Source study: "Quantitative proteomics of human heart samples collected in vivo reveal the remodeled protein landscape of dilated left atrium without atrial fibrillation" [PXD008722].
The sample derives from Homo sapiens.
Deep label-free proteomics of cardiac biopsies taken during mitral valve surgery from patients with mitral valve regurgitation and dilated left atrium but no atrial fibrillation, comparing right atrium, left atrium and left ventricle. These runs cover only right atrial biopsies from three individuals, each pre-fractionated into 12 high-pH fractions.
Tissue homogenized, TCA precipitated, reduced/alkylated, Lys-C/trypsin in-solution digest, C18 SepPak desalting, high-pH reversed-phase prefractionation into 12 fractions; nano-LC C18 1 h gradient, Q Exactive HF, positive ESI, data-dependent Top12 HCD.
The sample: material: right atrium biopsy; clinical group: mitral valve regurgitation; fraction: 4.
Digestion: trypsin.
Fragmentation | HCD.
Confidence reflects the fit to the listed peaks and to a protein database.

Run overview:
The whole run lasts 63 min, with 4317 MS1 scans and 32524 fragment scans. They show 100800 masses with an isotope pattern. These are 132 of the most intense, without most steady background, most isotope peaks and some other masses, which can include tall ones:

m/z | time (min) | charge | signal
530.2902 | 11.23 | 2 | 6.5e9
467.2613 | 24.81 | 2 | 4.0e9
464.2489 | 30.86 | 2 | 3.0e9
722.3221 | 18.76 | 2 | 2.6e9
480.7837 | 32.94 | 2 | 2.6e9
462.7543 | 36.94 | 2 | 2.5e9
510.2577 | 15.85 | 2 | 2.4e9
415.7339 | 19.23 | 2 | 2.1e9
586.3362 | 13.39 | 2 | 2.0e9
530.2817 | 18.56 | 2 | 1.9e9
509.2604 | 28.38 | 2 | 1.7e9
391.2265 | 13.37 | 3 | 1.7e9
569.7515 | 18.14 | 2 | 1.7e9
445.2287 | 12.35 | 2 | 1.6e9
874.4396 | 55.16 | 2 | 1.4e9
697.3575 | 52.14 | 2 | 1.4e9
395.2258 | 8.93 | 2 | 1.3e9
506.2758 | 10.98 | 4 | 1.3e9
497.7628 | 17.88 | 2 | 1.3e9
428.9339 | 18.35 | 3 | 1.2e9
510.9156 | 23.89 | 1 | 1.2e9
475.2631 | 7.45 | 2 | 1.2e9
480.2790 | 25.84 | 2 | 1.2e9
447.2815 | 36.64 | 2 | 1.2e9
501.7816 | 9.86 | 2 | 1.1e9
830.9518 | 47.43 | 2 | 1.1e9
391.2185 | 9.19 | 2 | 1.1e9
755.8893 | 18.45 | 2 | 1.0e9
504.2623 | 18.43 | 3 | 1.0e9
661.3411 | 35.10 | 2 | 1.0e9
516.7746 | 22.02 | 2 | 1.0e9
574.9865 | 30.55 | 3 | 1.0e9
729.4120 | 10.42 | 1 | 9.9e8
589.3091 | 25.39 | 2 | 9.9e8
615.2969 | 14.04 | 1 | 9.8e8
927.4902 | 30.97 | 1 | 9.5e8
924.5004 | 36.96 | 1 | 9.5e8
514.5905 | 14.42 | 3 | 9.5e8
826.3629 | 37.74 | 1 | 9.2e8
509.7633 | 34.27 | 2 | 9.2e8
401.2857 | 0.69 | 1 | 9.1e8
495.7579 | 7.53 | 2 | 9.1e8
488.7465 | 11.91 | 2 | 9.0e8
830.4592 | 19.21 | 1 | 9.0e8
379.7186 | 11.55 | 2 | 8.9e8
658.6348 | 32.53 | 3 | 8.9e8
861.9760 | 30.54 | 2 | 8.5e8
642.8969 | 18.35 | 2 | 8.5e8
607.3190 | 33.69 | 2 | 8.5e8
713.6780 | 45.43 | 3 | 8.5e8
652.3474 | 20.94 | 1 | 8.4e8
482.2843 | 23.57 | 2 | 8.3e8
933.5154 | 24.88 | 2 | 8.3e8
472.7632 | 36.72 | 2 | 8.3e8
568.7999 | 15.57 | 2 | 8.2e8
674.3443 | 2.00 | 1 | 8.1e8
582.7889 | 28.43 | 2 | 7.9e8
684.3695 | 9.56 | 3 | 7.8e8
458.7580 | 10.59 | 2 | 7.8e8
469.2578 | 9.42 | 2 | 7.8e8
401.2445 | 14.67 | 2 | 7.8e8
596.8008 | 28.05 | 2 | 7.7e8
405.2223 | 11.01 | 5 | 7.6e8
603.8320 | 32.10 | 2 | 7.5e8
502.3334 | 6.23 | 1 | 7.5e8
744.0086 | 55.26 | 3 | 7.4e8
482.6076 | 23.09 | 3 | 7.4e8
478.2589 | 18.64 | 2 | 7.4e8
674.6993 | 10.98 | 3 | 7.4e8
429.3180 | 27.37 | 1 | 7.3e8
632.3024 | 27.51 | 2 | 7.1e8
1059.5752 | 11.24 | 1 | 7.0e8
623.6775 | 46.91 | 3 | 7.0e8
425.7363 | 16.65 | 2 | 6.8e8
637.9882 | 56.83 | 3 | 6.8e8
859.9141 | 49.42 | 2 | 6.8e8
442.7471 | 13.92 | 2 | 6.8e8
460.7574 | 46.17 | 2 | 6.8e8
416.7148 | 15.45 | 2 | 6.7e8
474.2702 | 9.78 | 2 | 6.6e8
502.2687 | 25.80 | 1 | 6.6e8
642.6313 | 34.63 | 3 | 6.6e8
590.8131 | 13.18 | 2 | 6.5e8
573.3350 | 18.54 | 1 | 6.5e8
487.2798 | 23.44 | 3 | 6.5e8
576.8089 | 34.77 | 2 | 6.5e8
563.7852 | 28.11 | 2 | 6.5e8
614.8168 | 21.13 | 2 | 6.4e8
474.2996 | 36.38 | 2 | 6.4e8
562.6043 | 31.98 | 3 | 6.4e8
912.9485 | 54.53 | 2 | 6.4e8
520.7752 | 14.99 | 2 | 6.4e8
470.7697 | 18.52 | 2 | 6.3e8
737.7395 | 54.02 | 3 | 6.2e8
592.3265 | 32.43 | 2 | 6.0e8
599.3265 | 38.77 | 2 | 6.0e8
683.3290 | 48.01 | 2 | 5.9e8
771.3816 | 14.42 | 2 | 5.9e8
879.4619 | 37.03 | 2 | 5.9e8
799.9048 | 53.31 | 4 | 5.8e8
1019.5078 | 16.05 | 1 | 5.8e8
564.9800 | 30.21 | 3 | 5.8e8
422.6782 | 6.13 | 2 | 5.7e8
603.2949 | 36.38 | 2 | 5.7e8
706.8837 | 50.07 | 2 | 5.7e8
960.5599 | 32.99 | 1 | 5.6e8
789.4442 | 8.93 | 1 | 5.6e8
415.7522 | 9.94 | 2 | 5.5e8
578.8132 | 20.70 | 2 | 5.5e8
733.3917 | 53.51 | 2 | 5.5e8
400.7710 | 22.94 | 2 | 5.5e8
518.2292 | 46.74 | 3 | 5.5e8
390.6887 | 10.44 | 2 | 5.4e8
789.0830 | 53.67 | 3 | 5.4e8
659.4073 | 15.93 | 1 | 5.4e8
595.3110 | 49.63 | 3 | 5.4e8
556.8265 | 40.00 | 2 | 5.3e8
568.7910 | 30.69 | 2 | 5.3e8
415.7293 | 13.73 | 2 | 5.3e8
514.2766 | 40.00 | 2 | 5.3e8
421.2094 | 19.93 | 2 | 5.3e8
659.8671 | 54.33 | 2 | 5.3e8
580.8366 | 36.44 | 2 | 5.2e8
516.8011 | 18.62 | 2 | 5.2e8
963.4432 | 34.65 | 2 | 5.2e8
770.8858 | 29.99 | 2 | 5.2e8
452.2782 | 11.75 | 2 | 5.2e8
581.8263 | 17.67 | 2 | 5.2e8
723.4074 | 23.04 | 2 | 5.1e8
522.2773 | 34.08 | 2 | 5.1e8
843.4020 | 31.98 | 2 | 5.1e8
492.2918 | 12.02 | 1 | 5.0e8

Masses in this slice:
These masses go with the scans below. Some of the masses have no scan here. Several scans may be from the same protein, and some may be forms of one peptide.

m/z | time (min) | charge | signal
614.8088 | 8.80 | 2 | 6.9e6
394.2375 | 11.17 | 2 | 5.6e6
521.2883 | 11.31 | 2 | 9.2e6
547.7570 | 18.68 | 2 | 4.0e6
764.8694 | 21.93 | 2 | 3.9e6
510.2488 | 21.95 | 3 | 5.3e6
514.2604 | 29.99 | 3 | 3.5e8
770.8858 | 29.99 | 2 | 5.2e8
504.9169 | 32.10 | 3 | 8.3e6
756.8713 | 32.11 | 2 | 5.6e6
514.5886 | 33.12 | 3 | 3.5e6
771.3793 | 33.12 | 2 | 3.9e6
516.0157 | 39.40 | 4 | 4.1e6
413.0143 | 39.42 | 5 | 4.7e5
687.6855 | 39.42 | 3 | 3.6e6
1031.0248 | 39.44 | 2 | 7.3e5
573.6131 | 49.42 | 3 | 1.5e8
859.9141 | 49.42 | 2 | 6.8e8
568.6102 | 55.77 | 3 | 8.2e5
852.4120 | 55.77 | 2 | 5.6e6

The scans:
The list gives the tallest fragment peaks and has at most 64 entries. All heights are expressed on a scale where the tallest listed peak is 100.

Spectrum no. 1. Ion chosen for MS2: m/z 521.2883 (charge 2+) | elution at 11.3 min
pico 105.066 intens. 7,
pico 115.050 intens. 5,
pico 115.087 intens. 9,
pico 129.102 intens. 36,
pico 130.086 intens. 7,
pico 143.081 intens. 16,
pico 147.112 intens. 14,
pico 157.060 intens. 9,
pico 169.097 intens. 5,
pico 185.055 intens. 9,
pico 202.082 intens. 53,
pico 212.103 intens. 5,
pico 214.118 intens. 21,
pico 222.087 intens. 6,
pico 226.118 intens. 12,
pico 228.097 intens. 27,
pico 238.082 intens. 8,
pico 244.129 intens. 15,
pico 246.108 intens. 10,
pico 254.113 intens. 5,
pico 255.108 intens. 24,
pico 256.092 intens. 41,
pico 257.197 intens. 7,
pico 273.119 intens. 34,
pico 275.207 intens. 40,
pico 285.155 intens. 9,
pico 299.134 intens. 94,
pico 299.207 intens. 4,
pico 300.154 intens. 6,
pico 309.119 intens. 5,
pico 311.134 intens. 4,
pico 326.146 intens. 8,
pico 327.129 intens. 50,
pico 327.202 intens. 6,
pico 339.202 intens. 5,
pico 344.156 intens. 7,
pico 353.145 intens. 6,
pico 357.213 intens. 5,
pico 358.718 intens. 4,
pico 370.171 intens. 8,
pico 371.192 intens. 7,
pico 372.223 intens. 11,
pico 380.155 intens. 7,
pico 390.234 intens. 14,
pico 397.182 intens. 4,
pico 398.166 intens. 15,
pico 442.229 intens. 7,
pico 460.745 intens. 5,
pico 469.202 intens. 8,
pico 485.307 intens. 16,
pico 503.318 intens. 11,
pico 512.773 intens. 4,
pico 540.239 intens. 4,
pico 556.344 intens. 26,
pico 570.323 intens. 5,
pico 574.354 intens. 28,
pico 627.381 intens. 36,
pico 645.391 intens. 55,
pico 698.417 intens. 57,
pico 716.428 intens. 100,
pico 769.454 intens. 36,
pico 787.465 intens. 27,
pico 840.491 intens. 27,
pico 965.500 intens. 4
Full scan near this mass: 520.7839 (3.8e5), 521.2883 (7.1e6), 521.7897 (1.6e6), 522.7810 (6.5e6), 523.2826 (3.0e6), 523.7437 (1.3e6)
Assignment: SNAAAAALD[Dehydrated]KK
Conf.: 75%
Protein: Myosin-6 (MYH6, P13533) (or a close relative), if the peptide is right
What each peak is:
pico 105.066 intens. 7 ?,
pico 115.050 intens. 5 ?,
pico 115.087 intens. 9 AA-CO internal,
pico 129.102 intens. 36 y1-H2O,
pico 130.086 intens. 7 y1-NH3,
pico 143.081 intens. 16 AA internal,
pico 147.112 intens. 14 y1,
pico 157.060 intens. 9 ?,
pico 169.097 intens. 5 ?,
pico 185.055 intens. 9 b2-NH3,
pico 202.082 intens. 53 b2,
pico 212.103 intens. 5 ?,
pico 214.118 intens. 21 AAA internal,
pico 222.087 intens. 6 ?,
pico 226.118 intens. 12 D[Dehydrated]K internal,
pico 228.097 intens. 27 ?,
pico 238.082 intens. 8 ?,
pico 244.129 intens. 15 ?,
pico 246.108 intens. 10 ?,
pico 254.113 intens. 5 ?,
pico 255.108 intens. 24 b3-H2O,
pico 256.092 intens. 41 b3-NH3,
pico 257.197 intens. 7 y2-H2O,
pico 273.119 intens. 34 b3,
pico 275.207 intens. 40 y2,
pico 285.155 intens. 9 AAAA internal,
pico 299.134 intens. 94 ?,
pico 299.207 intens. 4 ?,
pico 300.154 intens. 6 ?,
pico 309.119 intens. 5 ?,
pico 311.134 intens. 4 ?,
pico 326.146 intens. 8 b4-H2O,
pico 327.129 intens. 50 b4-NH3,
pico 327.202 intens. 6 AAAL internal,
pico 339.202 intens. 5 LD[Dehydrated]K internal,
pico 344.156 intens. 7 b4,
pico 353.145 intens. 6 ?,
pico 357.213 intens. 5 ?,
pico 358.718 intens. 4 ?,
pico 370.171 intens. 8 ?,
pico 371.192 intens. 7 ?,
pico 372.223 intens. 11 y3,
pico 380.155 intens. 7 ?,
pico 390.234 intens. 14 ?,
pico 397.182 intens. 4 b5-H2O,
pico 398.166 intens. 15 b5-NH3,
pico 442.229 intens. 7 ?,
pico 460.745 intens. 5 ?,
pico 469.202 intens. 8 b6-NH3,
pico 485.307 intens. 16 y4,
pico 503.318 intens. 11 ?,
pico 512.773 intens. 4 precursor-NH3++,
pico 540.239 intens. 4 b7-NH3,
pico 556.344 intens. 26 y5,
pico 570.323 intens. 5 ?,
pico 574.354 intens. 28 ?,
pico 627.381 intens. 36 y6,
pico 645.391 intens. 55 ?,
pico 698.417 intens. 57 y7,
pico 716.428 intens. 100 ?,
pico 769.454 intens. 36 y8,
pico 787.465 intens. 27 ?,
pico 840.491 intens. 27 y9,
pico 965.500 intens. 4 ?

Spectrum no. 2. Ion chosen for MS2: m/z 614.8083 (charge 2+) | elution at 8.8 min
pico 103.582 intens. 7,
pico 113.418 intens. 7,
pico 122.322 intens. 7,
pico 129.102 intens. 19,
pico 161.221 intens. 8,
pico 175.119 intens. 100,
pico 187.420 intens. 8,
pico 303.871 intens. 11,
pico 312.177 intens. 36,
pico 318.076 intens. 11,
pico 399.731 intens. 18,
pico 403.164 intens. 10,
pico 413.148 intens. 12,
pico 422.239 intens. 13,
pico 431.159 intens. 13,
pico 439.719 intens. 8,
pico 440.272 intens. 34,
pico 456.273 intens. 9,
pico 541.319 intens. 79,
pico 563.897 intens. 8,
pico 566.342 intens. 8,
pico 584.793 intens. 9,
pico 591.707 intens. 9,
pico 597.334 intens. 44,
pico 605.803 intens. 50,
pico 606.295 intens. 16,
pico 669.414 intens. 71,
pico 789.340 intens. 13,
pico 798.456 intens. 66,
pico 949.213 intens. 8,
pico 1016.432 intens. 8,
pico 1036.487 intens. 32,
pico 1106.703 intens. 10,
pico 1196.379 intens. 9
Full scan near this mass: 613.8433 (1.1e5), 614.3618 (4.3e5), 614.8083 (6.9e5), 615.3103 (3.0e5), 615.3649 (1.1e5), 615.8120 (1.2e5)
Assignment: C[Pyro-carbamidomethyl]SSLEKTKHR
Conf.: 70%
Protein: Myosin-6 (MYH6, P13533) (or a close relative), if the peptide is right
What each peak is:
pico 103.582 intens. 7 ?,
pico 113.418 intens. 7 ?,
pico 122.322 intens. 7 ?,
pico 129.102 intens. 19 ?,
pico 161.221 intens. 8 ?,
pico 175.119 intens. 100 y1,
pico 187.420 intens. 8 ?,
pico 303.871 intens. 11 ?,
pico 312.177 intens. 36 y2,
pico 318.076 intens. 11 b3,
pico 399.731 intens. 18 y6++,
pico 403.164 intens. 10 a4,
pico 413.148 intens. 12 b4-H2O,
pico 422.239 intens. 13 ?,
pico 431.159 intens. 13 b4,
pico 439.719 intens. 8 ?,
pico 440.272 intens. 34 y3,
pico 456.273 intens. 9 y7++,
pico 541.319 intens. 79 y4,
pico 563.897 intens. 8 ?,
pico 566.342 intens. 8 ?,
pico 584.793 intens. 9 ?,
pico 591.707 intens. 9 ?,
pico 597.334 intens. 44 ?,
pico 605.803 intens. 50 precursor-H2O++,
pico 606.295 intens. 16 precursor-NH3++,
pico 669.414 intens. 71 y5,
pico 789.340 intens. 13 b7,
pico 798.456 intens. 66 y6,
pico 949.213 intens. 8 ?,
pico 1016.432 intens. 8 ?,
pico 1036.487 intens. 32 b9-H2O,
pico 1106.703 intens. 10 ?,
pico 1196.379 intens. 9 ?

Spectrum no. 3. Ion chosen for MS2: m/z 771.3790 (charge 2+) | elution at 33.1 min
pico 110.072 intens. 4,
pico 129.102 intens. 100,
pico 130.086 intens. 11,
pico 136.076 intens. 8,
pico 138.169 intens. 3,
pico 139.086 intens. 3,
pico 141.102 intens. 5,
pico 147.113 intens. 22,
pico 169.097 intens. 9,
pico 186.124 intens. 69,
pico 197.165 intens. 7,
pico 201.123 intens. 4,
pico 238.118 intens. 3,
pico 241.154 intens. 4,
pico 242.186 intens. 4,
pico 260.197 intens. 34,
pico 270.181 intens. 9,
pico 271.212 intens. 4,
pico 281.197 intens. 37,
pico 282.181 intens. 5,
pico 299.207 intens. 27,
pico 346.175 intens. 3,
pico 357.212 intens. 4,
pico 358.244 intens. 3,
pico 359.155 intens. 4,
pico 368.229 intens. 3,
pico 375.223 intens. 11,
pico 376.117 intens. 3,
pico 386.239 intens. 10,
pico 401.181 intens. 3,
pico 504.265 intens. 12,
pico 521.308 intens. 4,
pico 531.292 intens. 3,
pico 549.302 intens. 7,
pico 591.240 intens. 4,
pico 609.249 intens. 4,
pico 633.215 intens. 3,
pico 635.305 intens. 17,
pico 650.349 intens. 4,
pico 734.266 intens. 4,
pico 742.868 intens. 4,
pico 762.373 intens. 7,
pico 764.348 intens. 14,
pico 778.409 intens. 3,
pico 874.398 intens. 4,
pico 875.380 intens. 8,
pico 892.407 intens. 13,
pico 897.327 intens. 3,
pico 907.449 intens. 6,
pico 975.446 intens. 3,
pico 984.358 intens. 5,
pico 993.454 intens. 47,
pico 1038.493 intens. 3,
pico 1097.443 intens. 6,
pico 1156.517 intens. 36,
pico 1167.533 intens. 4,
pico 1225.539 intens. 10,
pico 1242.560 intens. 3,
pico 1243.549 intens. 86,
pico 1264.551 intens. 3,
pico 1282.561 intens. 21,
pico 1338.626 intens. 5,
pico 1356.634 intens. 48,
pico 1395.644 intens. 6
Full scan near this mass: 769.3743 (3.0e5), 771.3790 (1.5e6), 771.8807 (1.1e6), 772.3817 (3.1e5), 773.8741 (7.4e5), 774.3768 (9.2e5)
Assignment: GKLSYTQQ[Deamidated]MEDLK
Conf.: 99%
Protein: Myosin-6 (MYH6, P13533)
What each peak is:
pico 110.072 intens. 4 ?,
pico 129.102 intens. 100 y1-H2O,
pico 130.086 intens. 11 y1-NH3,
pico 136.076 intens. 8 Y immonium,
pico 138.169 intens. 3 ?,
pico 139.086 intens. 3 ?,
pico 141.102 intens. 5 ?,
pico 147.113 intens. 22 y1,
pico 169.097 intens. 9 b2-NH3,
pico 186.124 intens. 69 b2,
pico 197.165 intens. 7 ?,
pico 201.123 intens. 4 LS internal,
pico 238.118 intens. 3 ?,
pico 241.154 intens. 4 ?,
pico 242.186 intens. 4 y2-H2O,
pico 260.197 intens. 34 y2,
pico 270.181 intens. 9 ?,
pico 271.212 intens. 4 a3,
pico 281.197 intens. 37 b3-H2O,
pico 282.181 intens. 5 b3-NH3,
pico 299.207 intens. 27 b3,
pico 346.175 intens. 3 ?,
pico 357.212 intens. 4 y3-H2O,
pico 358.244 intens. 3 a4,
pico 359.155 intens. 4 TQQ[Deamidated] internal,
pico 368.229 intens. 3 b4-H2O,
pico 375.223 intens. 11 y3,
pico 376.117 intens. 3 MED internal,
pico 386.239 intens. 10 b4,
pico 401.181 intens. 3 ?,
pico 504.265 intens. 12 y4,
pico 521.308 intens. 4 a5,
pico 531.292 intens. 3 b5-H2O,
pico 549.302 intens. 7 b5,
pico 591.240 intens. 4 ?,
pico 609.249 intens. 4 ?,
pico 633.215 intens. 3 ?,
pico 635.305 intens. 17 y5,
pico 650.349 intens. 4 b6,
pico 734.266 intens. 4 ?,
pico 742.868 intens. 4 y12++,
pico 762.373 intens. 7 precursor-H2O++,
pico 764.348 intens. 14 y6,
pico 778.409 intens. 3 b7,
pico 874.398 intens. 4 y7-H2O,
pico 875.380 intens. 8 y7-NH3,
pico 892.407 intens. 13 y7,
pico 897.327 intens. 3 ?,
pico 907.449 intens. 6 b8,
pico 975.446 intens. 3 y8-H2O,
pico 984.358 intens. 5 ?,
pico 993.454 intens. 47 y8,
pico 1038.493 intens. 3 b9,
pico 1097.443 intens. 6 ?,
pico 1156.517 intens. 36 y9,
pico 1167.533 intens. 4 b10,
pico 1225.539 intens. 10 y10-H2O,
pico 1242.560 intens. 3 ?,
pico 1243.549 intens. 86 y10,
pico 1264.551 intens. 3 b11-H2O,
pico 1282.561 intens. 21 b11,
pico 1338.626 intens. 5 y11-H2O,
pico 1356.634 intens. 48 y11,
pico 1395.644 intens. 6 b12

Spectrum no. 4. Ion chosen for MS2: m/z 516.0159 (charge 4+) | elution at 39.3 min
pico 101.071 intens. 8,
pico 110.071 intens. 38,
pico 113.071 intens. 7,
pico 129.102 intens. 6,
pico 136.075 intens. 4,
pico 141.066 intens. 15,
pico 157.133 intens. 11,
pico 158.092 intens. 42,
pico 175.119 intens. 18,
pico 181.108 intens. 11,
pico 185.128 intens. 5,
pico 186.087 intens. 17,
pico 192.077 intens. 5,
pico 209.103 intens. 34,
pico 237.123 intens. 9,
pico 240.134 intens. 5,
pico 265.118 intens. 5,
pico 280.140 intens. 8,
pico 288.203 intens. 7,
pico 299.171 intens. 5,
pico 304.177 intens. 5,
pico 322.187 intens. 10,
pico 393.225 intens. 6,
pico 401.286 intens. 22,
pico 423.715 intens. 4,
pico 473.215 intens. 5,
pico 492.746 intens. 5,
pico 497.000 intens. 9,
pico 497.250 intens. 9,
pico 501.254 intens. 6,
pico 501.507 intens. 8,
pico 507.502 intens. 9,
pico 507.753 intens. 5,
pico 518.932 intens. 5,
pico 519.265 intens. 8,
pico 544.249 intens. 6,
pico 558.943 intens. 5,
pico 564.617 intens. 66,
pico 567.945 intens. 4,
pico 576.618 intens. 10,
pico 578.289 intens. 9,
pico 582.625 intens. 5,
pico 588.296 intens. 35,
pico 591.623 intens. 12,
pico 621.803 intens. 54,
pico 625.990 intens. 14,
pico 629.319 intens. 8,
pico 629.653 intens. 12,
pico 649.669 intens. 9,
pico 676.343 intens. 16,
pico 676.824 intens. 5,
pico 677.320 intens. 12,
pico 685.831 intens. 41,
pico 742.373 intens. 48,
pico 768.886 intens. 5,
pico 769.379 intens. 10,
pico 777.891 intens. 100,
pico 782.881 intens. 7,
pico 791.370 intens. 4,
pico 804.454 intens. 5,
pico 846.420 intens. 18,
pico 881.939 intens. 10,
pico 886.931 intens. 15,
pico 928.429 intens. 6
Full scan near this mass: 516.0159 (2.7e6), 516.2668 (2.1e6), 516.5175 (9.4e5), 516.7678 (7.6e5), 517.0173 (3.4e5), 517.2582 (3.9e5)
Assignment: NALAHALQSARHDC[Carbamidomethyl]DLLR
Conf.: 99%
Protein: Myosin-6 (MYH6, P13533) (or a close relative)
What each peak is:
pico 101.071 intens. 8 Q immonium,
pico 110.071 intens. 38 H immonium,
pico 113.071 intens. 7 ?,
pico 129.102 intens. 6 ?,
pico 136.075 intens. 4 ?,
pico 141.066 intens. 15 ?,
pico 157.133 intens. 11 AL-CO internal,
pico 158.092 intens. 42 a2,
pico 175.119 intens. 18 y1,
pico 181.108 intens. 11 AH-CO internal,
pico 185.128 intens. 5 AL internal,
pico 186.087 intens. 17 b2,
pico 192.077 intens. 5 ?,
pico 209.103 intens. 34 AH internal,
pico 237.123 intens. 9 ?,
pico 240.134 intens. 5 ?,
pico 265.118 intens. 5 ?,
pico 280.140 intens. 8 AHA internal,
pico 288.203 intens. 7 y2,
pico 299.171 intens. 5 b3,
pico 304.177 intens. 5 ?,
pico 322.187 intens. 10 LAH internal,
pico 393.225 intens. 6 ALAH internal,
pico 401.286 intens. 22 y3,
pico 423.715 intens. 4 ?,
pico 473.215 intens. 5 ?,
pico 492.746 intens. 5 ?,
pico 497.000 intens. 9 ?,
pico 497.250 intens. 9 ?,
pico 501.254 intens. 6 ?,
pico 501.507 intens. 8 ?,
pico 507.502 intens. 9 ?,
pico 507.753 intens. 5 ?,
pico 518.932 intens. 5 y13+++,
pico 519.265 intens. 8 y13+++ 13C,
pico 544.249 intens. 6 ?,
pico 558.943 intens. 5 ?,
pico 564.617 intens. 66 y14+++,
pico 567.945 intens. 4 ?,
pico 576.618 intens. 10 ?,
pico 578.289 intens. 9 y9++,
pico 582.625 intens. 5 ?,
pico 588.296 intens. 35 y15+++,
pico 591.623 intens. 12 ?,
pico 621.803 intens. 54 y10++,
pico 625.990 intens. 14 y16+++,
pico 629.319 intens. 8 ?,
pico 629.653 intens. 12 b17+++,
pico 649.669 intens. 9 y17+++,
pico 676.343 intens. 16 y5,
pico 676.824 intens. 5 y11-H2O++,
pico 677.320 intens. 12 y11-NH3++,
pico 685.831 intens. 41 y11++,
pico 742.373 intens. 48 y12++,
pico 768.886 intens. 5 y13-H2O++,
pico 769.379 intens. 10 y13-NH3++,
pico 777.891 intens. 100 y13++,
pico 782.881 intens. 7 ?,
pico 791.370 intens. 4 y6,
pico 804.454 intens. 5 ?,
pico 846.420 intens. 18 y14++,
pico 881.939 intens. 10 y15++,
pico 886.931 intens. 15 ?,
pico 928.429 intens. 6 y7

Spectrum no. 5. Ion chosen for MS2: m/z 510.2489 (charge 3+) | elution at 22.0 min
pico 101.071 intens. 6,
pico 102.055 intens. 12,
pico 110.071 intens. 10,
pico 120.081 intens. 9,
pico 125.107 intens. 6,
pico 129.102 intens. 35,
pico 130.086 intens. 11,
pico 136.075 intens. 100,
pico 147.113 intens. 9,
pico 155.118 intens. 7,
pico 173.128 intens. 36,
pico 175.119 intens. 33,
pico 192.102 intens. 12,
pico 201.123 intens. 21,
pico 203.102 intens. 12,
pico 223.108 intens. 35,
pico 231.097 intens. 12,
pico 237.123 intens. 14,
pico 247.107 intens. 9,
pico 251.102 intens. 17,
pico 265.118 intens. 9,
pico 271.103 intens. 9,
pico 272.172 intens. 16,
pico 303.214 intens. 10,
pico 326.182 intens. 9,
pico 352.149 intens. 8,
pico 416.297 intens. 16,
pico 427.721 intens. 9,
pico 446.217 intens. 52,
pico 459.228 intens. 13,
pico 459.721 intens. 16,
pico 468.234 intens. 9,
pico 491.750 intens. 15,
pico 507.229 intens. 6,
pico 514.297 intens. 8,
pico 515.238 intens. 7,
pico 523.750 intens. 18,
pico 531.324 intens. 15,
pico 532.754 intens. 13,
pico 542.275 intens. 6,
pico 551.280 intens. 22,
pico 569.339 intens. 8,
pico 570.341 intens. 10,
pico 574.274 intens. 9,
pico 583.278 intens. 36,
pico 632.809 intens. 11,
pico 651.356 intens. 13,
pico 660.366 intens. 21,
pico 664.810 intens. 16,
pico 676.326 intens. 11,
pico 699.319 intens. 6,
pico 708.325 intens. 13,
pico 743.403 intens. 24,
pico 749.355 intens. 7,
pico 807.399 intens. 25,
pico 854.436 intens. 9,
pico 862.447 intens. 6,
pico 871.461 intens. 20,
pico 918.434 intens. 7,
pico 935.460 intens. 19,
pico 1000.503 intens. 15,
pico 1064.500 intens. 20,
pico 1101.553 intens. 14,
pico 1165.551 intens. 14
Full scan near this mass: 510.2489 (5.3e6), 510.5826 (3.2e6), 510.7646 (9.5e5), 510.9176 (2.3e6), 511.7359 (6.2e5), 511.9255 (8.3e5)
Assignment: LSYTQ[Deamidated]QM[Oxidation]EDLKR
Conf.: 99%
Protein: Myosin-6 (MYH6, P13533)
What each peak is:
pico 101.071 intens. 6 Q immonium,
pico 102.055 intens. 12 E immonium,
pico 110.071 intens. 10 ?,
pico 120.081 intens. 9 ?,
pico 125.107 intens. 6 ?,
pico 129.102 intens. 35 ?,
pico 130.086 intens. 11 ?,
pico 136.075 intens. 100 Y immonium,
pico 147.113 intens. 9 ?,
pico 155.118 intens. 7 ?,
pico 173.128 intens. 36 a2,
pico 175.119 intens. 33 y1,
pico 192.102 intens. 12 ?,
pico 201.123 intens. 21 b2,
pico 203.102 intens. 12 TQ[Deamidated]-CO internal,
pico 223.108 intens. 35 SY-CO internal,
pico 231.097 intens. 12 TQ[Deamidated] internal,
pico 237.123 intens. 14 YT-CO internal,
pico 247.107 intens. 9 YT-H2O internal,
pico 251.102 intens. 17 SY internal,
pico 265.118 intens. 9 YT internal,
pico 271.103 intens. 9 ?,
pico 272.172 intens. 16 ?,
pico 303.214 intens. 10 y2,
pico 326.182 intens. 9 ?,
pico 352.149 intens. 8 SYT internal,
pico 416.297 intens. 16 y3,
pico 427.721 intens. 9 ?,
pico 446.217 intens. 52 ?,
pico 459.228 intens. 13 y7-H2O++,
pico 459.721 intens. 16 y7-NH3++,
pico 468.234 intens. 9 y7++,
pico 491.750 intens. 15 ?,
pico 507.229 intens. 6 ?,
pico 514.297 intens. 8 y4-NH3,
pico 515.238 intens. 7 ?,
pico 523.750 intens. 18 y8-H2O++,
pico 531.324 intens. 15 y4,
pico 532.754 intens. 13 y8++,
pico 542.275 intens. 6 ?,
pico 551.280 intens. 22 y9-CH4SO++,
pico 569.339 intens. 8 ?,
pico 570.341 intens. 10 ?,
pico 574.274 intens. 9 y9-H2O++,
pico 583.278 intens. 36 y9++,
pico 632.809 intens. 11 y10-CH4SO++,
pico 651.356 intens. 13 ?,
pico 660.366 intens. 21 y5,
pico 664.810 intens. 16 y10++,
pico 676.326 intens. 11 y11-CH4SO++,
pico 699.319 intens. 6 y11-H2O++,
pico 708.325 intens. 13 y11++,
pico 743.403 intens. 24 y6-CH4SO,
pico 749.355 intens. 7 ?,
pico 807.399 intens. 25 y6,
pico 854.436 intens. 9 ?,
pico 862.447 intens. 6 ?,
pico 871.461 intens. 20 y7-CH4SO,
pico 918.434 intens. 7 y7-NH3,
pico 935.460 intens. 19 y7,
pico 1000.503 intens. 15 y8-CH4SO,
pico 1064.500 intens. 20 y8,
pico 1101.553 intens. 14 y9-CH4SO,
pico 1165.551 intens. 14 y9

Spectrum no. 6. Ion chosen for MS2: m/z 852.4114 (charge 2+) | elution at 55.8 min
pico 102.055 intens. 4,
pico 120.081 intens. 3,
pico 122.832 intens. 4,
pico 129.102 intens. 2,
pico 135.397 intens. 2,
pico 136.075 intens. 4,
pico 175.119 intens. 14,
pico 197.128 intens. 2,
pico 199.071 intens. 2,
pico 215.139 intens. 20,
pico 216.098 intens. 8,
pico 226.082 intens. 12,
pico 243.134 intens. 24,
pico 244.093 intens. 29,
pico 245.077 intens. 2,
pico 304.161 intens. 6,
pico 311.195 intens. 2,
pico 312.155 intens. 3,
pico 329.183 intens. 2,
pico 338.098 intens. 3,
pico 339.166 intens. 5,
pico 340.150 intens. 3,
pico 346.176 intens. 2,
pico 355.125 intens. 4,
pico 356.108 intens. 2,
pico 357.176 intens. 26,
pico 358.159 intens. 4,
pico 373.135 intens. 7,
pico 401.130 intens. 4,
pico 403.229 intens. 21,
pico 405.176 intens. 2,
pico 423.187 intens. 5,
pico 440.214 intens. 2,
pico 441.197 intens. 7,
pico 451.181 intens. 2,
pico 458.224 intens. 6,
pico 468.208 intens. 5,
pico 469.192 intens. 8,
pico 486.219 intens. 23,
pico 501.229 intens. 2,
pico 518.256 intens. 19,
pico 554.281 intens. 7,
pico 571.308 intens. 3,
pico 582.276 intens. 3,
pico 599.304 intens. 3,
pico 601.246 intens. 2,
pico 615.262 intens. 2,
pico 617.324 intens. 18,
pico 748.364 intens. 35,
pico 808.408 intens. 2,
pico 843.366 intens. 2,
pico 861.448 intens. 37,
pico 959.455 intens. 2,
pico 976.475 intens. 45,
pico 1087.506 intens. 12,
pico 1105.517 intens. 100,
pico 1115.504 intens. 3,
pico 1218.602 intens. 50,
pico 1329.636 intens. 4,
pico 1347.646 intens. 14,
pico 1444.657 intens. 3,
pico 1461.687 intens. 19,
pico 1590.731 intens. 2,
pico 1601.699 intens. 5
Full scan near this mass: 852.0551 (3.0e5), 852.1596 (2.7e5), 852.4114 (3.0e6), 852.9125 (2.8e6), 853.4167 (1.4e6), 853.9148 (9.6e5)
Assignment: LQ[Deamidated]NEIEDLMVDVER
Conf.: 99%
Protein: Myosin-6 (MYH6, P13533) (or a close relative)
What each peak is:
pico 102.055 intens. 4 E immonium,
pico 120.081 intens. 3 ?,
pico 122.832 intens. 4 ?,
pico 129.102 intens. 2 ?,
pico 135.397 intens. 2 ?,
pico 136.075 intens. 4 ?,
pico 175.119 intens. 14 y1,
pico 197.128 intens. 2 ?,
pico 199.071 intens. 2 ?,
pico 215.139 intens. 20 a2,
pico 216.098 intens. 8 Q[Deamidated]N-CO internal,
pico 226.082 intens. 12 ?,
pico 243.134 intens. 24 b2,
pico 244.093 intens. 29 Q[Deamidated]N internal,
pico 245.077 intens. 2 ED internal,
pico 304.161 intens. 6 y2,
pico 311.195 intens. 2 ?,
pico 312.155 intens. 3 ?,
pico 329.183 intens. 2 a3,
pico 338.098 intens. 3 ?,
pico 339.166 intens. 5 b3-H2O,
pico 340.150 intens. 3 b3-NH3,
pico 346.176 intens. 2 ?,
pico 355.125 intens. 4 Q[Deamidated]NE-H2O internal,
pico 356.108 intens. 2 ?,
pico 357.176 intens. 26 b3,
pico 358.159 intens. 4 IED internal,
pico 373.135 intens. 7 Q[Deamidated]NE internal,
pico 401.130 intens. 4 ?,
pico 403.229 intens. 21 y3,
pico 405.176 intens. 2 ?,
pico 423.187 intens. 5 ?,
pico 440.214 intens. 2 ?,
pico 441.197 intens. 7 ?,
pico 451.181 intens. 2 ?,
pico 458.224 intens. 6 a4,
pico 468.208 intens. 5 b4-H2O,
pico 469.192 intens. 8 b4-NH3,
pico 486.219 intens. 23 b4,
pico 501.229 intens. 2 y4-NH3,
pico 518.256 intens. 19 y4,
pico 554.281 intens. 7 ?,
pico 571.308 intens. 3 a5,
pico 582.276 intens. 3 b5-NH3,
pico 599.304 intens. 3 b5,
pico 601.246 intens. 2 ?,
pico 615.262 intens. 2 ?,
pico 617.324 intens. 18 y5,
pico 748.364 intens. 35 y6,
pico 808.408 intens. 2 ?,
pico 843.366 intens. 2 b7,
pico 861.448 intens. 37 y7,
pico 959.455 intens. 2 y8-NH3,
pico 976.475 intens. 45 y8,
pico 1087.506 intens. 12 b9,
pico 1105.517 intens. 100 y9,
pico 1115.504 intens. 3 ?,
pico 1218.602 intens. 50 y10,
pico 1329.636 intens. 4 y11-H2O,
pico 1347.646 intens. 14 y11,
pico 1444.657 intens. 3 y12-NH3,
pico 1461.687 intens. 19 y12,
pico 1590.731 intens. 2 y13,
pico 1601.699 intens. 5 ?

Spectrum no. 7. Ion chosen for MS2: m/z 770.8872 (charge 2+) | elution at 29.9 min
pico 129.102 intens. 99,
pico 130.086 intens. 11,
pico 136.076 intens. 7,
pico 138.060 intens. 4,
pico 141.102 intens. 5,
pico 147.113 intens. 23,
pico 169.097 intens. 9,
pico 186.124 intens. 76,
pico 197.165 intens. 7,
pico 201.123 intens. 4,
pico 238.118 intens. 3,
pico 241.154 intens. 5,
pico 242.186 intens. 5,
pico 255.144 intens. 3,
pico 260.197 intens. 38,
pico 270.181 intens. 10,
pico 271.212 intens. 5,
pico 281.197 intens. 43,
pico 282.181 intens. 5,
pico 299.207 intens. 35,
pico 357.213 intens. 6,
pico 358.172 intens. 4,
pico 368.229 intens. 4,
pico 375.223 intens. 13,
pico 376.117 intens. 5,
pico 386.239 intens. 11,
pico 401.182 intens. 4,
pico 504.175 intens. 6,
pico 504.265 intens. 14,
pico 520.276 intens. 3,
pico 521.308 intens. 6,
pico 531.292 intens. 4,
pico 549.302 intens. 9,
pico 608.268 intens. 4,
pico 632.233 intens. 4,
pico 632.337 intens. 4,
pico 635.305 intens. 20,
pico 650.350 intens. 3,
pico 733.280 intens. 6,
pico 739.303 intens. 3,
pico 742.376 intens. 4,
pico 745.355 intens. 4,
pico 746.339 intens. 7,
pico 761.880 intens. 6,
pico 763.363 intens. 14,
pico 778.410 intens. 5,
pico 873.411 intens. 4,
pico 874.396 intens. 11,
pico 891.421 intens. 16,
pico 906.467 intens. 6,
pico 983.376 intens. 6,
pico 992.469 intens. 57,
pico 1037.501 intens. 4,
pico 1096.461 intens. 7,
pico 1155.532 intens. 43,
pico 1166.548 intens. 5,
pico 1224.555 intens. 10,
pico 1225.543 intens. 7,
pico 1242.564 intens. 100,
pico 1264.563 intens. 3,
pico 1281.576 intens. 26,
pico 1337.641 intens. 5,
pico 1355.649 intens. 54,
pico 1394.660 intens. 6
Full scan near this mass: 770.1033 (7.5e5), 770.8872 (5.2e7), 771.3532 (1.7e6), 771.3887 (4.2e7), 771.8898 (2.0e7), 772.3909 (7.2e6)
Relative to scan 3, the neutral mass is about 0.98 Da lighter. Recurring here: scan 3's b5, b6, b7, y1, y2, y3, y4 and y5. Moved by the same mass: scan 3's b8 to 906.467, b9 to 1037.501, b10 to 1166.548, b11 to 1281.576, b12 to 1394.660.
Assignment: GKLSYTQQMEDLK
Conf.: 99%
Protein: Myosin-6 (MYH6, P13533)
What each peak is:
pico 129.102 intens. 99 y1-H2O,
pico 130.086 intens. 11 y1-NH3,
pico 136.076 intens. 7 Y immonium,
pico 138.060 intens. 4 ?,
pico 141.102 intens. 5 ?,
pico 147.113 intens. 23 y1,
pico 169.097 intens. 9 b2-NH3,
pico 186.124 intens. 76 b2,
pico 197.165 intens. 7 ?,
pico 201.123 intens. 4 LS internal,
pico 238.118 intens. 3 ?,
pico 241.154 intens. 5 ?,
pico 242.186 intens. 5 y2-H2O,
pico 255.144 intens. 3 ?,
pico 260.197 intens. 38 y2,
pico 270.181 intens. 10 ?,
pico 271.212 intens. 5 a3,
pico 281.197 intens. 43 b3-H2O,
pico 282.181 intens. 5 b3-NH3,
pico 299.207 intens. 35 b3,
pico 357.213 intens. 6 y3-H2O,
pico 358.172 intens. 4 TQQ internal,
pico 368.229 intens. 4 b4-H2O,
pico 375.223 intens. 13 y3,
pico 376.117 intens. 5 MED internal,
pico 386.239 intens. 11 b4,
pico 401.182 intens. 4 ?,
pico 504.175 intens. 6 QMED internal,
pico 504.265 intens. 14 y4,
pico 520.276 intens. 3 ?,
pico 521.308 intens. 6 a5,
pico 531.292 intens. 4 b5-H2O,
pico 549.302 intens. 9 b5,
pico 608.268 intens. 4 ?,
pico 632.233 intens. 4 ?,
pico 632.337 intens. 4 b6-H2O,
pico 635.305 intens. 20 y5,
pico 650.350 intens. 3 b6,
pico 733.280 intens. 6 ?,
pico 739.303 intens. 3 ?,
pico 742.376 intens. 4 y12++,
pico 745.355 intens. 4 y6-H2O,
pico 746.339 intens. 7 y6-NH3,
pico 761.880 intens. 6 precursor-H2O++,
pico 763.363 intens. 14 y6,
pico 778.410 intens. 5 b7,
pico 873.411 intens. 4 y7-H2O,
pico 874.396 intens. 11 y7-NH3,
pico 891.421 intens. 16 y7,
pico 906.467 intens. 6 b8,
pico 983.376 intens. 6 ?,
pico 992.469 intens. 57 y8,
pico 1037.501 intens. 4 b9,
pico 1096.461 intens. 7 ?,
pico 1155.532 intens. 43 y9,
pico 1166.548 intens. 5 b10,
pico 1224.555 intens. 10 y10-H2O,
pico 1225.543 intens. 7 y10-NH3,
pico 1242.564 intens. 100 y10,
pico 1264.563 intens. 3 ?,
pico 1281.576 intens. 26 b11,
pico 1337.641 intens. 5 y11-H2O,
pico 1355.649 intens. 54 y11,
pico 1394.660 intens. 6 b12

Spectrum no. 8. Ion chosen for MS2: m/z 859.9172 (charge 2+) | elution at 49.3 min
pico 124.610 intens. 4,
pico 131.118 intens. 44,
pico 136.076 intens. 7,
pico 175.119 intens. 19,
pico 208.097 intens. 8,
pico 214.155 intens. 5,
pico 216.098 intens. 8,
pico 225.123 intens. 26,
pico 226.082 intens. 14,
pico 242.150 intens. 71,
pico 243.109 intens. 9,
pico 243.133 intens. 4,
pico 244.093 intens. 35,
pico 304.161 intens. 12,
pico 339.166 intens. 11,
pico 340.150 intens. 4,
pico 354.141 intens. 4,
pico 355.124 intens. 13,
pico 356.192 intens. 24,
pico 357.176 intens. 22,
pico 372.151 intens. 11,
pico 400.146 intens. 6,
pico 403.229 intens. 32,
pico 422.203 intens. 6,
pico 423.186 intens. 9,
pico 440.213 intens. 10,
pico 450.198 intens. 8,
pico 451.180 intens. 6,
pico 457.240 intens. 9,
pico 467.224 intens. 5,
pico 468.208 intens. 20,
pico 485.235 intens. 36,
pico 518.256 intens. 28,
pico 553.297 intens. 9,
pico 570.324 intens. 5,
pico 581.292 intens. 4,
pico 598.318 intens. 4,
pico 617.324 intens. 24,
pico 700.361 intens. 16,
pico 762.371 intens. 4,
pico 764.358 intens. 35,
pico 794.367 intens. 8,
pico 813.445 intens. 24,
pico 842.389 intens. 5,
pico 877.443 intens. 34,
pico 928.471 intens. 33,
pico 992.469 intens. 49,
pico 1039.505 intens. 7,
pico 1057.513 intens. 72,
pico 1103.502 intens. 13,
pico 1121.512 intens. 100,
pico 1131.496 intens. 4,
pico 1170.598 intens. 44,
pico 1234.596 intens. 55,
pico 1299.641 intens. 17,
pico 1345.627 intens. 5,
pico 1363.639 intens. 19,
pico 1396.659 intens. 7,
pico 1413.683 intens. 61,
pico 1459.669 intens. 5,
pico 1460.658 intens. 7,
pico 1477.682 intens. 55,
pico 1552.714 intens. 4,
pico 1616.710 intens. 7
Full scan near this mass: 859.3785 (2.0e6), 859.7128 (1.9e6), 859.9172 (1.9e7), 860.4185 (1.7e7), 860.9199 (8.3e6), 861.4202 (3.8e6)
Against scan 6, this peptide measures about 15.01 Da heavier. The peaks in common include that scan's y1, y2, y3, y4 and y5.
Assignment: LQNEIEDLM[Oxidation]VDVER
Conf.: 99%
Protein: Myosin-6 (MYH6, P13533) (or a close relative)
What each peak is:
pico 124.610 intens. 4 ?,
pico 131.118 intens. 44 ?,
pico 136.076 intens. 7 ?,
pico 175.119 intens. 19 y1,
pico 208.097 intens. 8 ?,
pico 214.155 intens. 5 a2,
pico 216.098 intens. 8 NE-CO internal,
pico 225.123 intens. 26 b2-NH3,
pico 226.082 intens. 14 NE-H2O internal,
pico 242.150 intens. 71 b2,
pico 243.109 intens. 9 QN internal,
pico 243.133 intens. 4 EI internal,
pico 244.093 intens. 35 NE internal,
pico 304.161 intens. 12 y2,
pico 339.166 intens. 11 b3-NH3,
pico 340.150 intens. 4 ?,
pico 354.141 intens. 4 QNE-H2O internal,
pico 355.124 intens. 13 ?,
pico 356.192 intens. 24 b3,
pico 357.176 intens. 22 NEI internal,
pico 372.151 intens. 11 QNE internal,
pico 400.146 intens. 6 ?,
pico 403.229 intens. 32 y3,
pico 422.203 intens. 6 ?,
pico 423.186 intens. 9 ?,
pico 440.213 intens. 10 ?,
pico 450.198 intens. 8 ?,
pico 451.180 intens. 6 ?,
pico 457.240 intens. 9 a4,
pico 467.224 intens. 5 b4-H2O,
pico 468.208 intens. 20 b4-NH3,
pico 485.235 intens. 36 b4,
pico 518.256 intens. 28 y4,
pico 553.297 intens. 9 ?,
pico 570.324 intens. 5 a5,
pico 581.292 intens. 4 b5-NH3,
pico 598.318 intens. 4 b5,
pico 617.324 intens. 24 y5,
pico 700.361 intens. 16 y6-CH4SO,
pico 762.371 intens. 4 ?,
pico 764.358 intens. 35 y6,
pico 794.367 intens. 8 y13-H2O++,
pico 813.445 intens. 24 y7-CH4SO,
pico 842.389 intens. 5 b7,
pico 877.443 intens. 34 y7,
pico 928.471 intens. 33 y8-CH4SO,
pico 992.469 intens. 49 y8,
pico 1039.505 intens. 7 ?,
pico 1057.513 intens. 72 y9-CH4SO,
pico 1103.502 intens. 13 y9-H2O,
pico 1121.512 intens. 100 y9,
pico 1131.496 intens. 4 ?,
pico 1170.598 intens. 44 y10-CH4SO,
pico 1234.596 intens. 55 y10,
pico 1299.641 intens. 17 y11-CH4SO,
pico 1345.627 intens. 5 y11-H2O,
pico 1363.639 intens. 19 y11,
pico 1396.659 intens. 7 ?,
pico 1413.683 intens. 61 y12-CH4SO,
pico 1459.669 intens. 5 y12-H2O,
pico 1460.658 intens. 7 y12-NH3,
pico 1477.682 intens. 55 y12,
pico 1552.714 intens. 4 ?,
pico 1616.710 intens. 7 ?

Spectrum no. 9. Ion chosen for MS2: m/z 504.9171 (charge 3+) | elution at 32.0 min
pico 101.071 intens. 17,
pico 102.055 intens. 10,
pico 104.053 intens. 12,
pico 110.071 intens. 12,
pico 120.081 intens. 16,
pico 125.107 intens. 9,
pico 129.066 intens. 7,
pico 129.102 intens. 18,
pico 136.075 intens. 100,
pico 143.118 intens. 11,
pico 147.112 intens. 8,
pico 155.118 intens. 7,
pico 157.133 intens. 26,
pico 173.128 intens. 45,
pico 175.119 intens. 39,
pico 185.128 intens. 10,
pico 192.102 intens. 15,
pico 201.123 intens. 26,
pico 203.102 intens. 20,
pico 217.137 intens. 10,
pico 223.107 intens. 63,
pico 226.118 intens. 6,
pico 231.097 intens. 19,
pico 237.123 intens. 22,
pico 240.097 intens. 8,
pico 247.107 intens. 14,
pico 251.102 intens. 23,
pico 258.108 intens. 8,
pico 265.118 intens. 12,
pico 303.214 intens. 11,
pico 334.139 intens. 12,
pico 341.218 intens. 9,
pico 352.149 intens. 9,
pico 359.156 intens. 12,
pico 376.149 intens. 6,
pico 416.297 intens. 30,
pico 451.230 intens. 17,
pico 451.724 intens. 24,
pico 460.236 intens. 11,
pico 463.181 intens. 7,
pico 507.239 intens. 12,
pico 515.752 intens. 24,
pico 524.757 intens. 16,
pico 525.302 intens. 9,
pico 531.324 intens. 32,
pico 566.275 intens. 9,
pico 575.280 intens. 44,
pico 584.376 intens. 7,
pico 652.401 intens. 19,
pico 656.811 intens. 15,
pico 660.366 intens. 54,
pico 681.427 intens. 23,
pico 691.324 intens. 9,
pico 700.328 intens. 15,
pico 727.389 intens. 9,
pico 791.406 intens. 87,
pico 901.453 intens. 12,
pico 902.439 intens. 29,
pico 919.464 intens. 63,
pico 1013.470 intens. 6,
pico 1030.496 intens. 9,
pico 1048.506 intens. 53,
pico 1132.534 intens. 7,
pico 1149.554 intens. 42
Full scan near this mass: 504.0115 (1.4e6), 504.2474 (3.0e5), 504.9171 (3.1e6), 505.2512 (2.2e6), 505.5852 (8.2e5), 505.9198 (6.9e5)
Against scan 5, the neutral mass is about 16.00 Da lighter. Shared peaks include that scan's b2, y1, y2, y3, y4 and y5. Moved by the same mass, divided by the ion's charge: scan 5's y6 to 791.406, y7 to 919.464, y7++ to 460.236, y8 to 1048.506, y8++ to 524.757.
Assignment: LSYTQ[Deamidated]QMEDLKR
Conf.: 99%
Protein: Myosin-6 (MYH6, P13533)
What each peak is:
pico 101.071 intens. 17 Q immonium,
pico 102.055 intens. 10 E immonium,
pico 104.053 intens. 12 M immonium,
pico 110.071 intens. 12 ?,
pico 120.081 intens. 16 ?,
pico 125.107 intens. 9 ?,
pico 129.066 intens. 7 ?,
pico 129.102 intens. 18 ?,
pico 136.075 intens. 100 Y immonium,
pico 143.118 intens. 11 ?,
pico 147.112 intens. 8 ?,
pico 155.118 intens. 7 ?,
pico 157.133 intens. 26 ?,
pico 173.128 intens. 45 a2,
pico 175.119 intens. 39 y1,
pico 185.128 intens. 10 ?,
pico 192.102 intens. 15 ?,
pico 201.123 intens. 26 b2,
pico 203.102 intens. 20 TQ[Deamidated]-CO internal,
pico 217.137 intens. 10 ?,
pico 223.107 intens. 63 SY-CO internal,
pico 226.118 intens. 6 ?,
pico 231.097 intens. 19 TQ[Deamidated] internal,
pico 237.123 intens. 22 YT-CO internal,
pico 240.097 intens. 8 ?,
pico 247.107 intens. 14 YT-H2O internal,
pico 251.102 intens. 23 SY internal,
pico 258.108 intens. 8 Q[Deamidated]Q internal,
pico 265.118 intens. 12 YT internal,
pico 303.214 intens. 11 y2,
pico 334.139 intens. 12 SYT-H2O internal,
pico 341.218 intens. 9 ?,
pico 352.149 intens. 9 SYT internal,
pico 359.156 intens. 12 TQ[Deamidated]Q internal,
pico 376.149 intens. 6 ?,
pico 416.297 intens. 30 y3,
pico 451.230 intens. 17 y7-H2O++,
pico 451.724 intens. 24 y7-NH3++,
pico 460.236 intens. 11 y7++,
pico 463.181 intens. 7 ?,
pico 507.239 intens. 12 ?,
pico 515.752 intens. 24 y8-H2O++,
pico 524.757 intens. 16 y8++,
pico 525.302 intens. 9 ?,
pico 531.324 intens. 32 y4,
pico 566.275 intens. 9 y9-H2O++,
pico 575.280 intens. 44 y9++,
pico 584.376 intens. 7 ?,
pico 652.401 intens. 19 ?,
pico 656.811 intens. 15 y10++,
pico 660.366 intens. 54 y5,
pico 681.427 intens. 23 ?,
pico 691.324 intens. 9 y11-H2O++,
pico 700.328 intens. 15 y11++,
pico 727.389 intens. 9 ?,
pico 791.406 intens. 87 y6,
pico 901.453 intens. 12 y7-H2O,
pico 902.439 intens. 29 y7-NH3,
pico 919.464 intens. 63 y7,
pico 1013.470 intens. 6 ?,
pico 1030.496 intens. 9 y8-H2O,
pico 1048.506 intens. 53 y8,
pico 1132.534 intens. 7 y9-NH3,
pico 1149.554 intens. 42 y9

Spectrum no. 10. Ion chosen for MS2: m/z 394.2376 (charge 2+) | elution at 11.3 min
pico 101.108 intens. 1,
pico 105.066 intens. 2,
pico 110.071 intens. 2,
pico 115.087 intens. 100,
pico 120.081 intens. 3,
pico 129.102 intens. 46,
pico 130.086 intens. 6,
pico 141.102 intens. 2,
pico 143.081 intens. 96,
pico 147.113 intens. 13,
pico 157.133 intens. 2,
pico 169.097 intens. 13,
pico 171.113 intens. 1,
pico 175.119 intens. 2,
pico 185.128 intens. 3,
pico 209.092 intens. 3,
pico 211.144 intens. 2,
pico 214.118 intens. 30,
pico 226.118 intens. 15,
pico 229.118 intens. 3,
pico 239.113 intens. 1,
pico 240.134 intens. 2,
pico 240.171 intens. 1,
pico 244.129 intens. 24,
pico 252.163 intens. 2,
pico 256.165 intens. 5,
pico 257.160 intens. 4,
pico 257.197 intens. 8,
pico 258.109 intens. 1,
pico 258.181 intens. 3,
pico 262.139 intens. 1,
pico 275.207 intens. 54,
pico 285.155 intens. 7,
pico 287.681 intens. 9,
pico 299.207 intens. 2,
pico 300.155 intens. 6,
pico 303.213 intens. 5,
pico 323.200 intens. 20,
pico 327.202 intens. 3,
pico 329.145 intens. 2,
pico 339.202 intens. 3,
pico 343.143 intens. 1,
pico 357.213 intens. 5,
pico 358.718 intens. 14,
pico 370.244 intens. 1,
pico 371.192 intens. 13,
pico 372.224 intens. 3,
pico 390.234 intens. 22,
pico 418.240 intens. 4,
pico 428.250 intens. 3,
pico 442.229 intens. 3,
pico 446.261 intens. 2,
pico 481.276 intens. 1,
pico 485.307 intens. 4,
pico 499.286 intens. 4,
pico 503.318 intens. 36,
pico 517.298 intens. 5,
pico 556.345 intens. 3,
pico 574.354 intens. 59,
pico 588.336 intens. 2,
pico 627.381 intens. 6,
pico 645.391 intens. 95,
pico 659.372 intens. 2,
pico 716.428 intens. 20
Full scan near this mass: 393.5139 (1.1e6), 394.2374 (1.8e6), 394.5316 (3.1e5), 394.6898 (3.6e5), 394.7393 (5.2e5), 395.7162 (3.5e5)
Assignment: AAAALDKK
Conf.: 99%
Protein: Myosin-6 (MYH6, P13533) (or a close relative)
What each peak is:
pico 101.108 intens. 1 K immonium,
pico 105.066 intens. 2 ?,
pico 110.071 intens. 2 ?,
pico 115.087 intens. 100 a2,
pico 120.081 intens. 3 ?,
pico 129.102 intens. 46 y1-H2O,
pico 130.086 intens. 6 y1-NH3,
pico 141.102 intens. 2 ?,
pico 143.081 intens. 96 b2,
pico 147.113 intens. 13 y1,
pico 157.133 intens. 2 AL-CO internal,
pico 169.097 intens. 13 ?,
pico 171.113 intens. 1 ?,
pico 175.119 intens. 2 ?,
pico 185.128 intens. 3 AL internal,
pico 209.092 intens. 3 ?,
pico 211.144 intens. 2 ?,
pico 214.118 intens. 30 b3,
pico 226.118 intens. 15 ?,
pico 229.118 intens. 3 LD internal,
pico 239.113 intens. 1 ?,
pico 240.134 intens. 2 ?,
pico 240.171 intens. 1 ?,
pico 244.129 intens. 24 DK internal,
pico 252.163 intens. 2 y4++,
pico 256.165 intens. 5 AAL internal,
pico 257.160 intens. 4 a4,
pico 257.197 intens. 8 y2-H2O,
pico 258.109 intens. 1 ?,
pico 258.181 intens. 3 y2-NH3,
pico 262.139 intens. 1 ?,
pico 275.207 intens. 54 y2,
pico 285.155 intens. 7 b4,
pico 287.681 intens. 9 y5++,
pico 299.207 intens. 2 ?,
pico 300.155 intens. 6 ALD internal,
pico 303.213 intens. 5 ?,
pico 323.200 intens. 20 y6++,
pico 327.202 intens. 3 AAAL internal,
pico 329.145 intens. 2 ?,
pico 339.202 intens. 3 ?,
pico 343.143 intens. 1 ?,
pico 357.213 intens. 5 LDK internal,
pico 358.718 intens. 14 y7++,
pico 370.244 intens. 1 ?,
pico 371.192 intens. 13 AALD internal,
pico 372.224 intens. 3 y3-H2O,
pico 390.234 intens. 22 y3,
pico 418.240 intens. 4 ?,
pico 428.250 intens. 3 ALDK internal,
pico 442.229 intens. 3 ?,
pico 446.261 intens. 2 ?,
pico 481.276 intens. 1 ?,
pico 485.307 intens. 4 y4-H2O,
pico 499.286 intens. 4 ?,
pico 503.318 intens. 36 y4,
pico 517.298 intens. 5 ?,
pico 556.345 intens. 3 y5-H2O,
pico 574.354 intens. 59 y5,
pico 588.336 intens. 2 ?,
pico 627.381 intens. 6 y6-H2O,
pico 645.391 intens. 95 y6,
pico 659.372 intens. 2 ?,
pico 716.428 intens. 20 y7

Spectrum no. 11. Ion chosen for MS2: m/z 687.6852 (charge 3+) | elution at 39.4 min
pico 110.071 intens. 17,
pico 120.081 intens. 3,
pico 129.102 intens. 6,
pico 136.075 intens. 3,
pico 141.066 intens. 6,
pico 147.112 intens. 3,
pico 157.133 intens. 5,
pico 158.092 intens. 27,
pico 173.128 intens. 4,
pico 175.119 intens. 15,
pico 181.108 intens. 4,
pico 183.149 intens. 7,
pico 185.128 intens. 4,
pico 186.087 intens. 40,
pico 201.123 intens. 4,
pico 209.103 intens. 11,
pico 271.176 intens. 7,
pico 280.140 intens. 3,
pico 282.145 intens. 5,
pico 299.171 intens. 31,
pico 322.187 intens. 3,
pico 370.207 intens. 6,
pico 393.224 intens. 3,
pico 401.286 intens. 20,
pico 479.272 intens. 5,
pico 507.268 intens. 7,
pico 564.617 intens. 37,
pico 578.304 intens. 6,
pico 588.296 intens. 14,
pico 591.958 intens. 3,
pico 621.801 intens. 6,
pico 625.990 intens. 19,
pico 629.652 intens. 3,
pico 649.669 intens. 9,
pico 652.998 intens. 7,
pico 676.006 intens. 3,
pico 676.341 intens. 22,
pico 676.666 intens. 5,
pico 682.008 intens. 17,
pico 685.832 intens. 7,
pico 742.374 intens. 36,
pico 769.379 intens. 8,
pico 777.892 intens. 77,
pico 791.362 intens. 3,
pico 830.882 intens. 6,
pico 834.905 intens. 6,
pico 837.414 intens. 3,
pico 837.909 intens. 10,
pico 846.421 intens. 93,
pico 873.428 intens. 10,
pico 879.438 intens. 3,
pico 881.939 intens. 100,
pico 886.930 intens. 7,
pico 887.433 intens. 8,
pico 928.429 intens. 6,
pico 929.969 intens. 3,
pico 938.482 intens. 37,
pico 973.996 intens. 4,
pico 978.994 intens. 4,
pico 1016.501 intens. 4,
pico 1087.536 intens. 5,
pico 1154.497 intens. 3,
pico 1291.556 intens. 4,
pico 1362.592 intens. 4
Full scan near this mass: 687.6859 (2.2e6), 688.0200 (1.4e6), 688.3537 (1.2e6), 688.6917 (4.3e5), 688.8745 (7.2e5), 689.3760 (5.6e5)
Same neutral mass as scan 4, in a different charge state and at about the same time. Shared peaks include scan 4's y11++, y12++, y13++, y14++, y15++, y15+++, y16+++ and y17+++.
Assignment: NALAHALQSARHDC[Carbamidomethyl]DLLR
Conf.: 99%
Protein: Myosin-6 (MYH6, P13533) (or a close relative)
What each peak is:
pico 110.071 intens. 17 H immonium,
pico 120.081 intens. 3 ?,
pico 129.102 intens. 6 ?,
pico 136.075 intens. 3 ?,
pico 141.066 intens. 6 ?,
pico 147.112 intens. 3 ?,
pico 157.133 intens. 5 AL-CO internal,
pico 158.092 intens. 27 a2,
pico 173.128 intens. 4 ?,
pico 175.119 intens. 15 y1,
pico 181.108 intens. 4 AH-CO internal,
pico 183.149 intens. 7 ?,
pico 185.128 intens. 4 AL internal,
pico 186.087 intens. 40 b2,
pico 201.123 intens. 4 ?,
pico 209.103 intens. 11 AH internal,
pico 271.176 intens. 7 a3,
pico 280.140 intens. 3 AHA internal,
pico 282.145 intens. 5 b3-NH3,
pico 299.171 intens. 31 b3,
pico 322.187 intens. 3 LAH internal,
pico 370.207 intens. 6 b4,
pico 393.224 intens. 3 ALAH internal,
pico 401.286 intens. 20 y3,
pico 479.272 intens. 5 a5,
pico 507.268 intens. 7 b5,
pico 564.617 intens. 37 ?,
pico 578.304 intens. 6 b6,
pico 588.296 intens. 14 y15+++,
pico 591.958 intens. 3 ?,
pico 621.801 intens. 6 y10++,
pico 625.990 intens. 19 y16+++,
pico 629.652 intens. 3 ?,
pico 649.669 intens. 9 y17+++,
pico 652.998 intens. 7 ?,
pico 676.006 intens. 3 ?,
pico 676.341 intens. 22 y5,
pico 676.666 intens. 5 ?,
pico 682.008 intens. 17 precursor-NH3+++,
pico 685.832 intens. 7 y11++,
pico 742.374 intens. 36 y12++,
pico 769.379 intens. 8 y13-NH3++,
pico 777.892 intens. 77 y13++,
pico 791.362 intens. 3 y6,
pico 830.882 intens. 6 b15++,
pico 834.905 intens. 6 ?,
pico 837.414 intens. 3 y14-H2O++,
pico 837.909 intens. 10 y14-NH3++,
pico 846.421 intens. 93 y14++,
pico 873.428 intens. 10 y15-NH3++,
pico 879.438 intens. 3 ?,
pico 881.939 intens. 100 y15++,
pico 886.930 intens. 7 ?,
pico 887.433 intens. 8 ?,
pico 928.429 intens. 6 y7,
pico 929.969 intens. 3 y16-NH3++,
pico 938.482 intens. 37 y16++,
pico 973.996 intens. 4 y17++,
pico 978.994 intens. 4 ?,
pico 1016.501 intens. 4 ?,
pico 1087.536 intens. 5 ?,
pico 1154.497 intens. 3 ?,
pico 1291.556 intens. 4 ?,
pico 1362.592 intens. 4 ?

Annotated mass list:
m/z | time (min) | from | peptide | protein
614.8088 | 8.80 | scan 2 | C[Pyro-carbamidomethyl]SSLEKTKHR (uncertain) | MYH6 (or a close relative), if the peptide is right
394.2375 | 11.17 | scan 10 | AAAALDKK | MYH6 (or a close relative)
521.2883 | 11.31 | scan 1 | SNAAAAALD[Dehydrated]KK (uncertain) | MYH6 (or a close relative), if the peptide is right
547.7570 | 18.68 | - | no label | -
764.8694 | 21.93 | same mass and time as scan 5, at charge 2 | LSYTQ[Deamidated]QM[Oxidation]EDLKR | MYH6
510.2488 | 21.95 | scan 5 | LSYTQ[Deamidated]QM[Oxidation]EDLKR | MYH6
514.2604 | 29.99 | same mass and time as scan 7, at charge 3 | GKLSYTQQMEDLK | MYH6
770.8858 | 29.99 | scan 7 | GKLSYTQQMEDLK | MYH6
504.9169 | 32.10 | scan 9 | LSYTQ[Deamidated]QMEDLKR | MYH6
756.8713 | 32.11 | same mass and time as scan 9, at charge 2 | LSYTQ[Deamidated]QMEDLKR | MYH6
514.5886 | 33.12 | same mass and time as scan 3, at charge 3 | GKLSYTQQ[Deamidated]MEDLK | MYH6
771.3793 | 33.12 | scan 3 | GKLSYTQQ[Deamidated]MEDLK | MYH6
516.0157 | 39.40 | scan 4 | NALAHALQSARHDC[Carbamidomethyl]DLLR | MYH6 (or a close relative)
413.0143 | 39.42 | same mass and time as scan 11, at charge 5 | NALAHALQSARHDC[Carbamidomethyl]DLLR | MYH6 (or a close relative)
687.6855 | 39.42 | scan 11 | NALAHALQSARHDC[Carbamidomethyl]DLLR | MYH6 (or a close relative)
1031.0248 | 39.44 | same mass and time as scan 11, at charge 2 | NALAHALQSARHDC[Carbamidomethyl]DLLR | MYH6 (or a close relative)
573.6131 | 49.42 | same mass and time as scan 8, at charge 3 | LQNEIEDLM[Oxidation]VDVER | MYH6 (or a close relative)
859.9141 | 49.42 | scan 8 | LQNEIEDLM[Oxidation]VDVER | MYH6 (or a close relative)
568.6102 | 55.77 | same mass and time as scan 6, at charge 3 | LQ[Deamidated]NEIEDLMVDVER | MYH6 (or a close relative)
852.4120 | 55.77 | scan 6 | LQ[Deamidated]NEIEDLMVDVER | MYH6 (or a close relative)

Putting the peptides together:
- Scans 3, 4, 5, 6, 7, 8, 9, 10 and 11: 5 peptides of Myosin-6 (MYH6, P13533). These scans cover residues 1306-1319, 1329-1346, 1423-1436 and 1440-1447 of its 1939 residues. 3 of the peptides could also come from a close relative. Scans 1 and 2 may belong here too.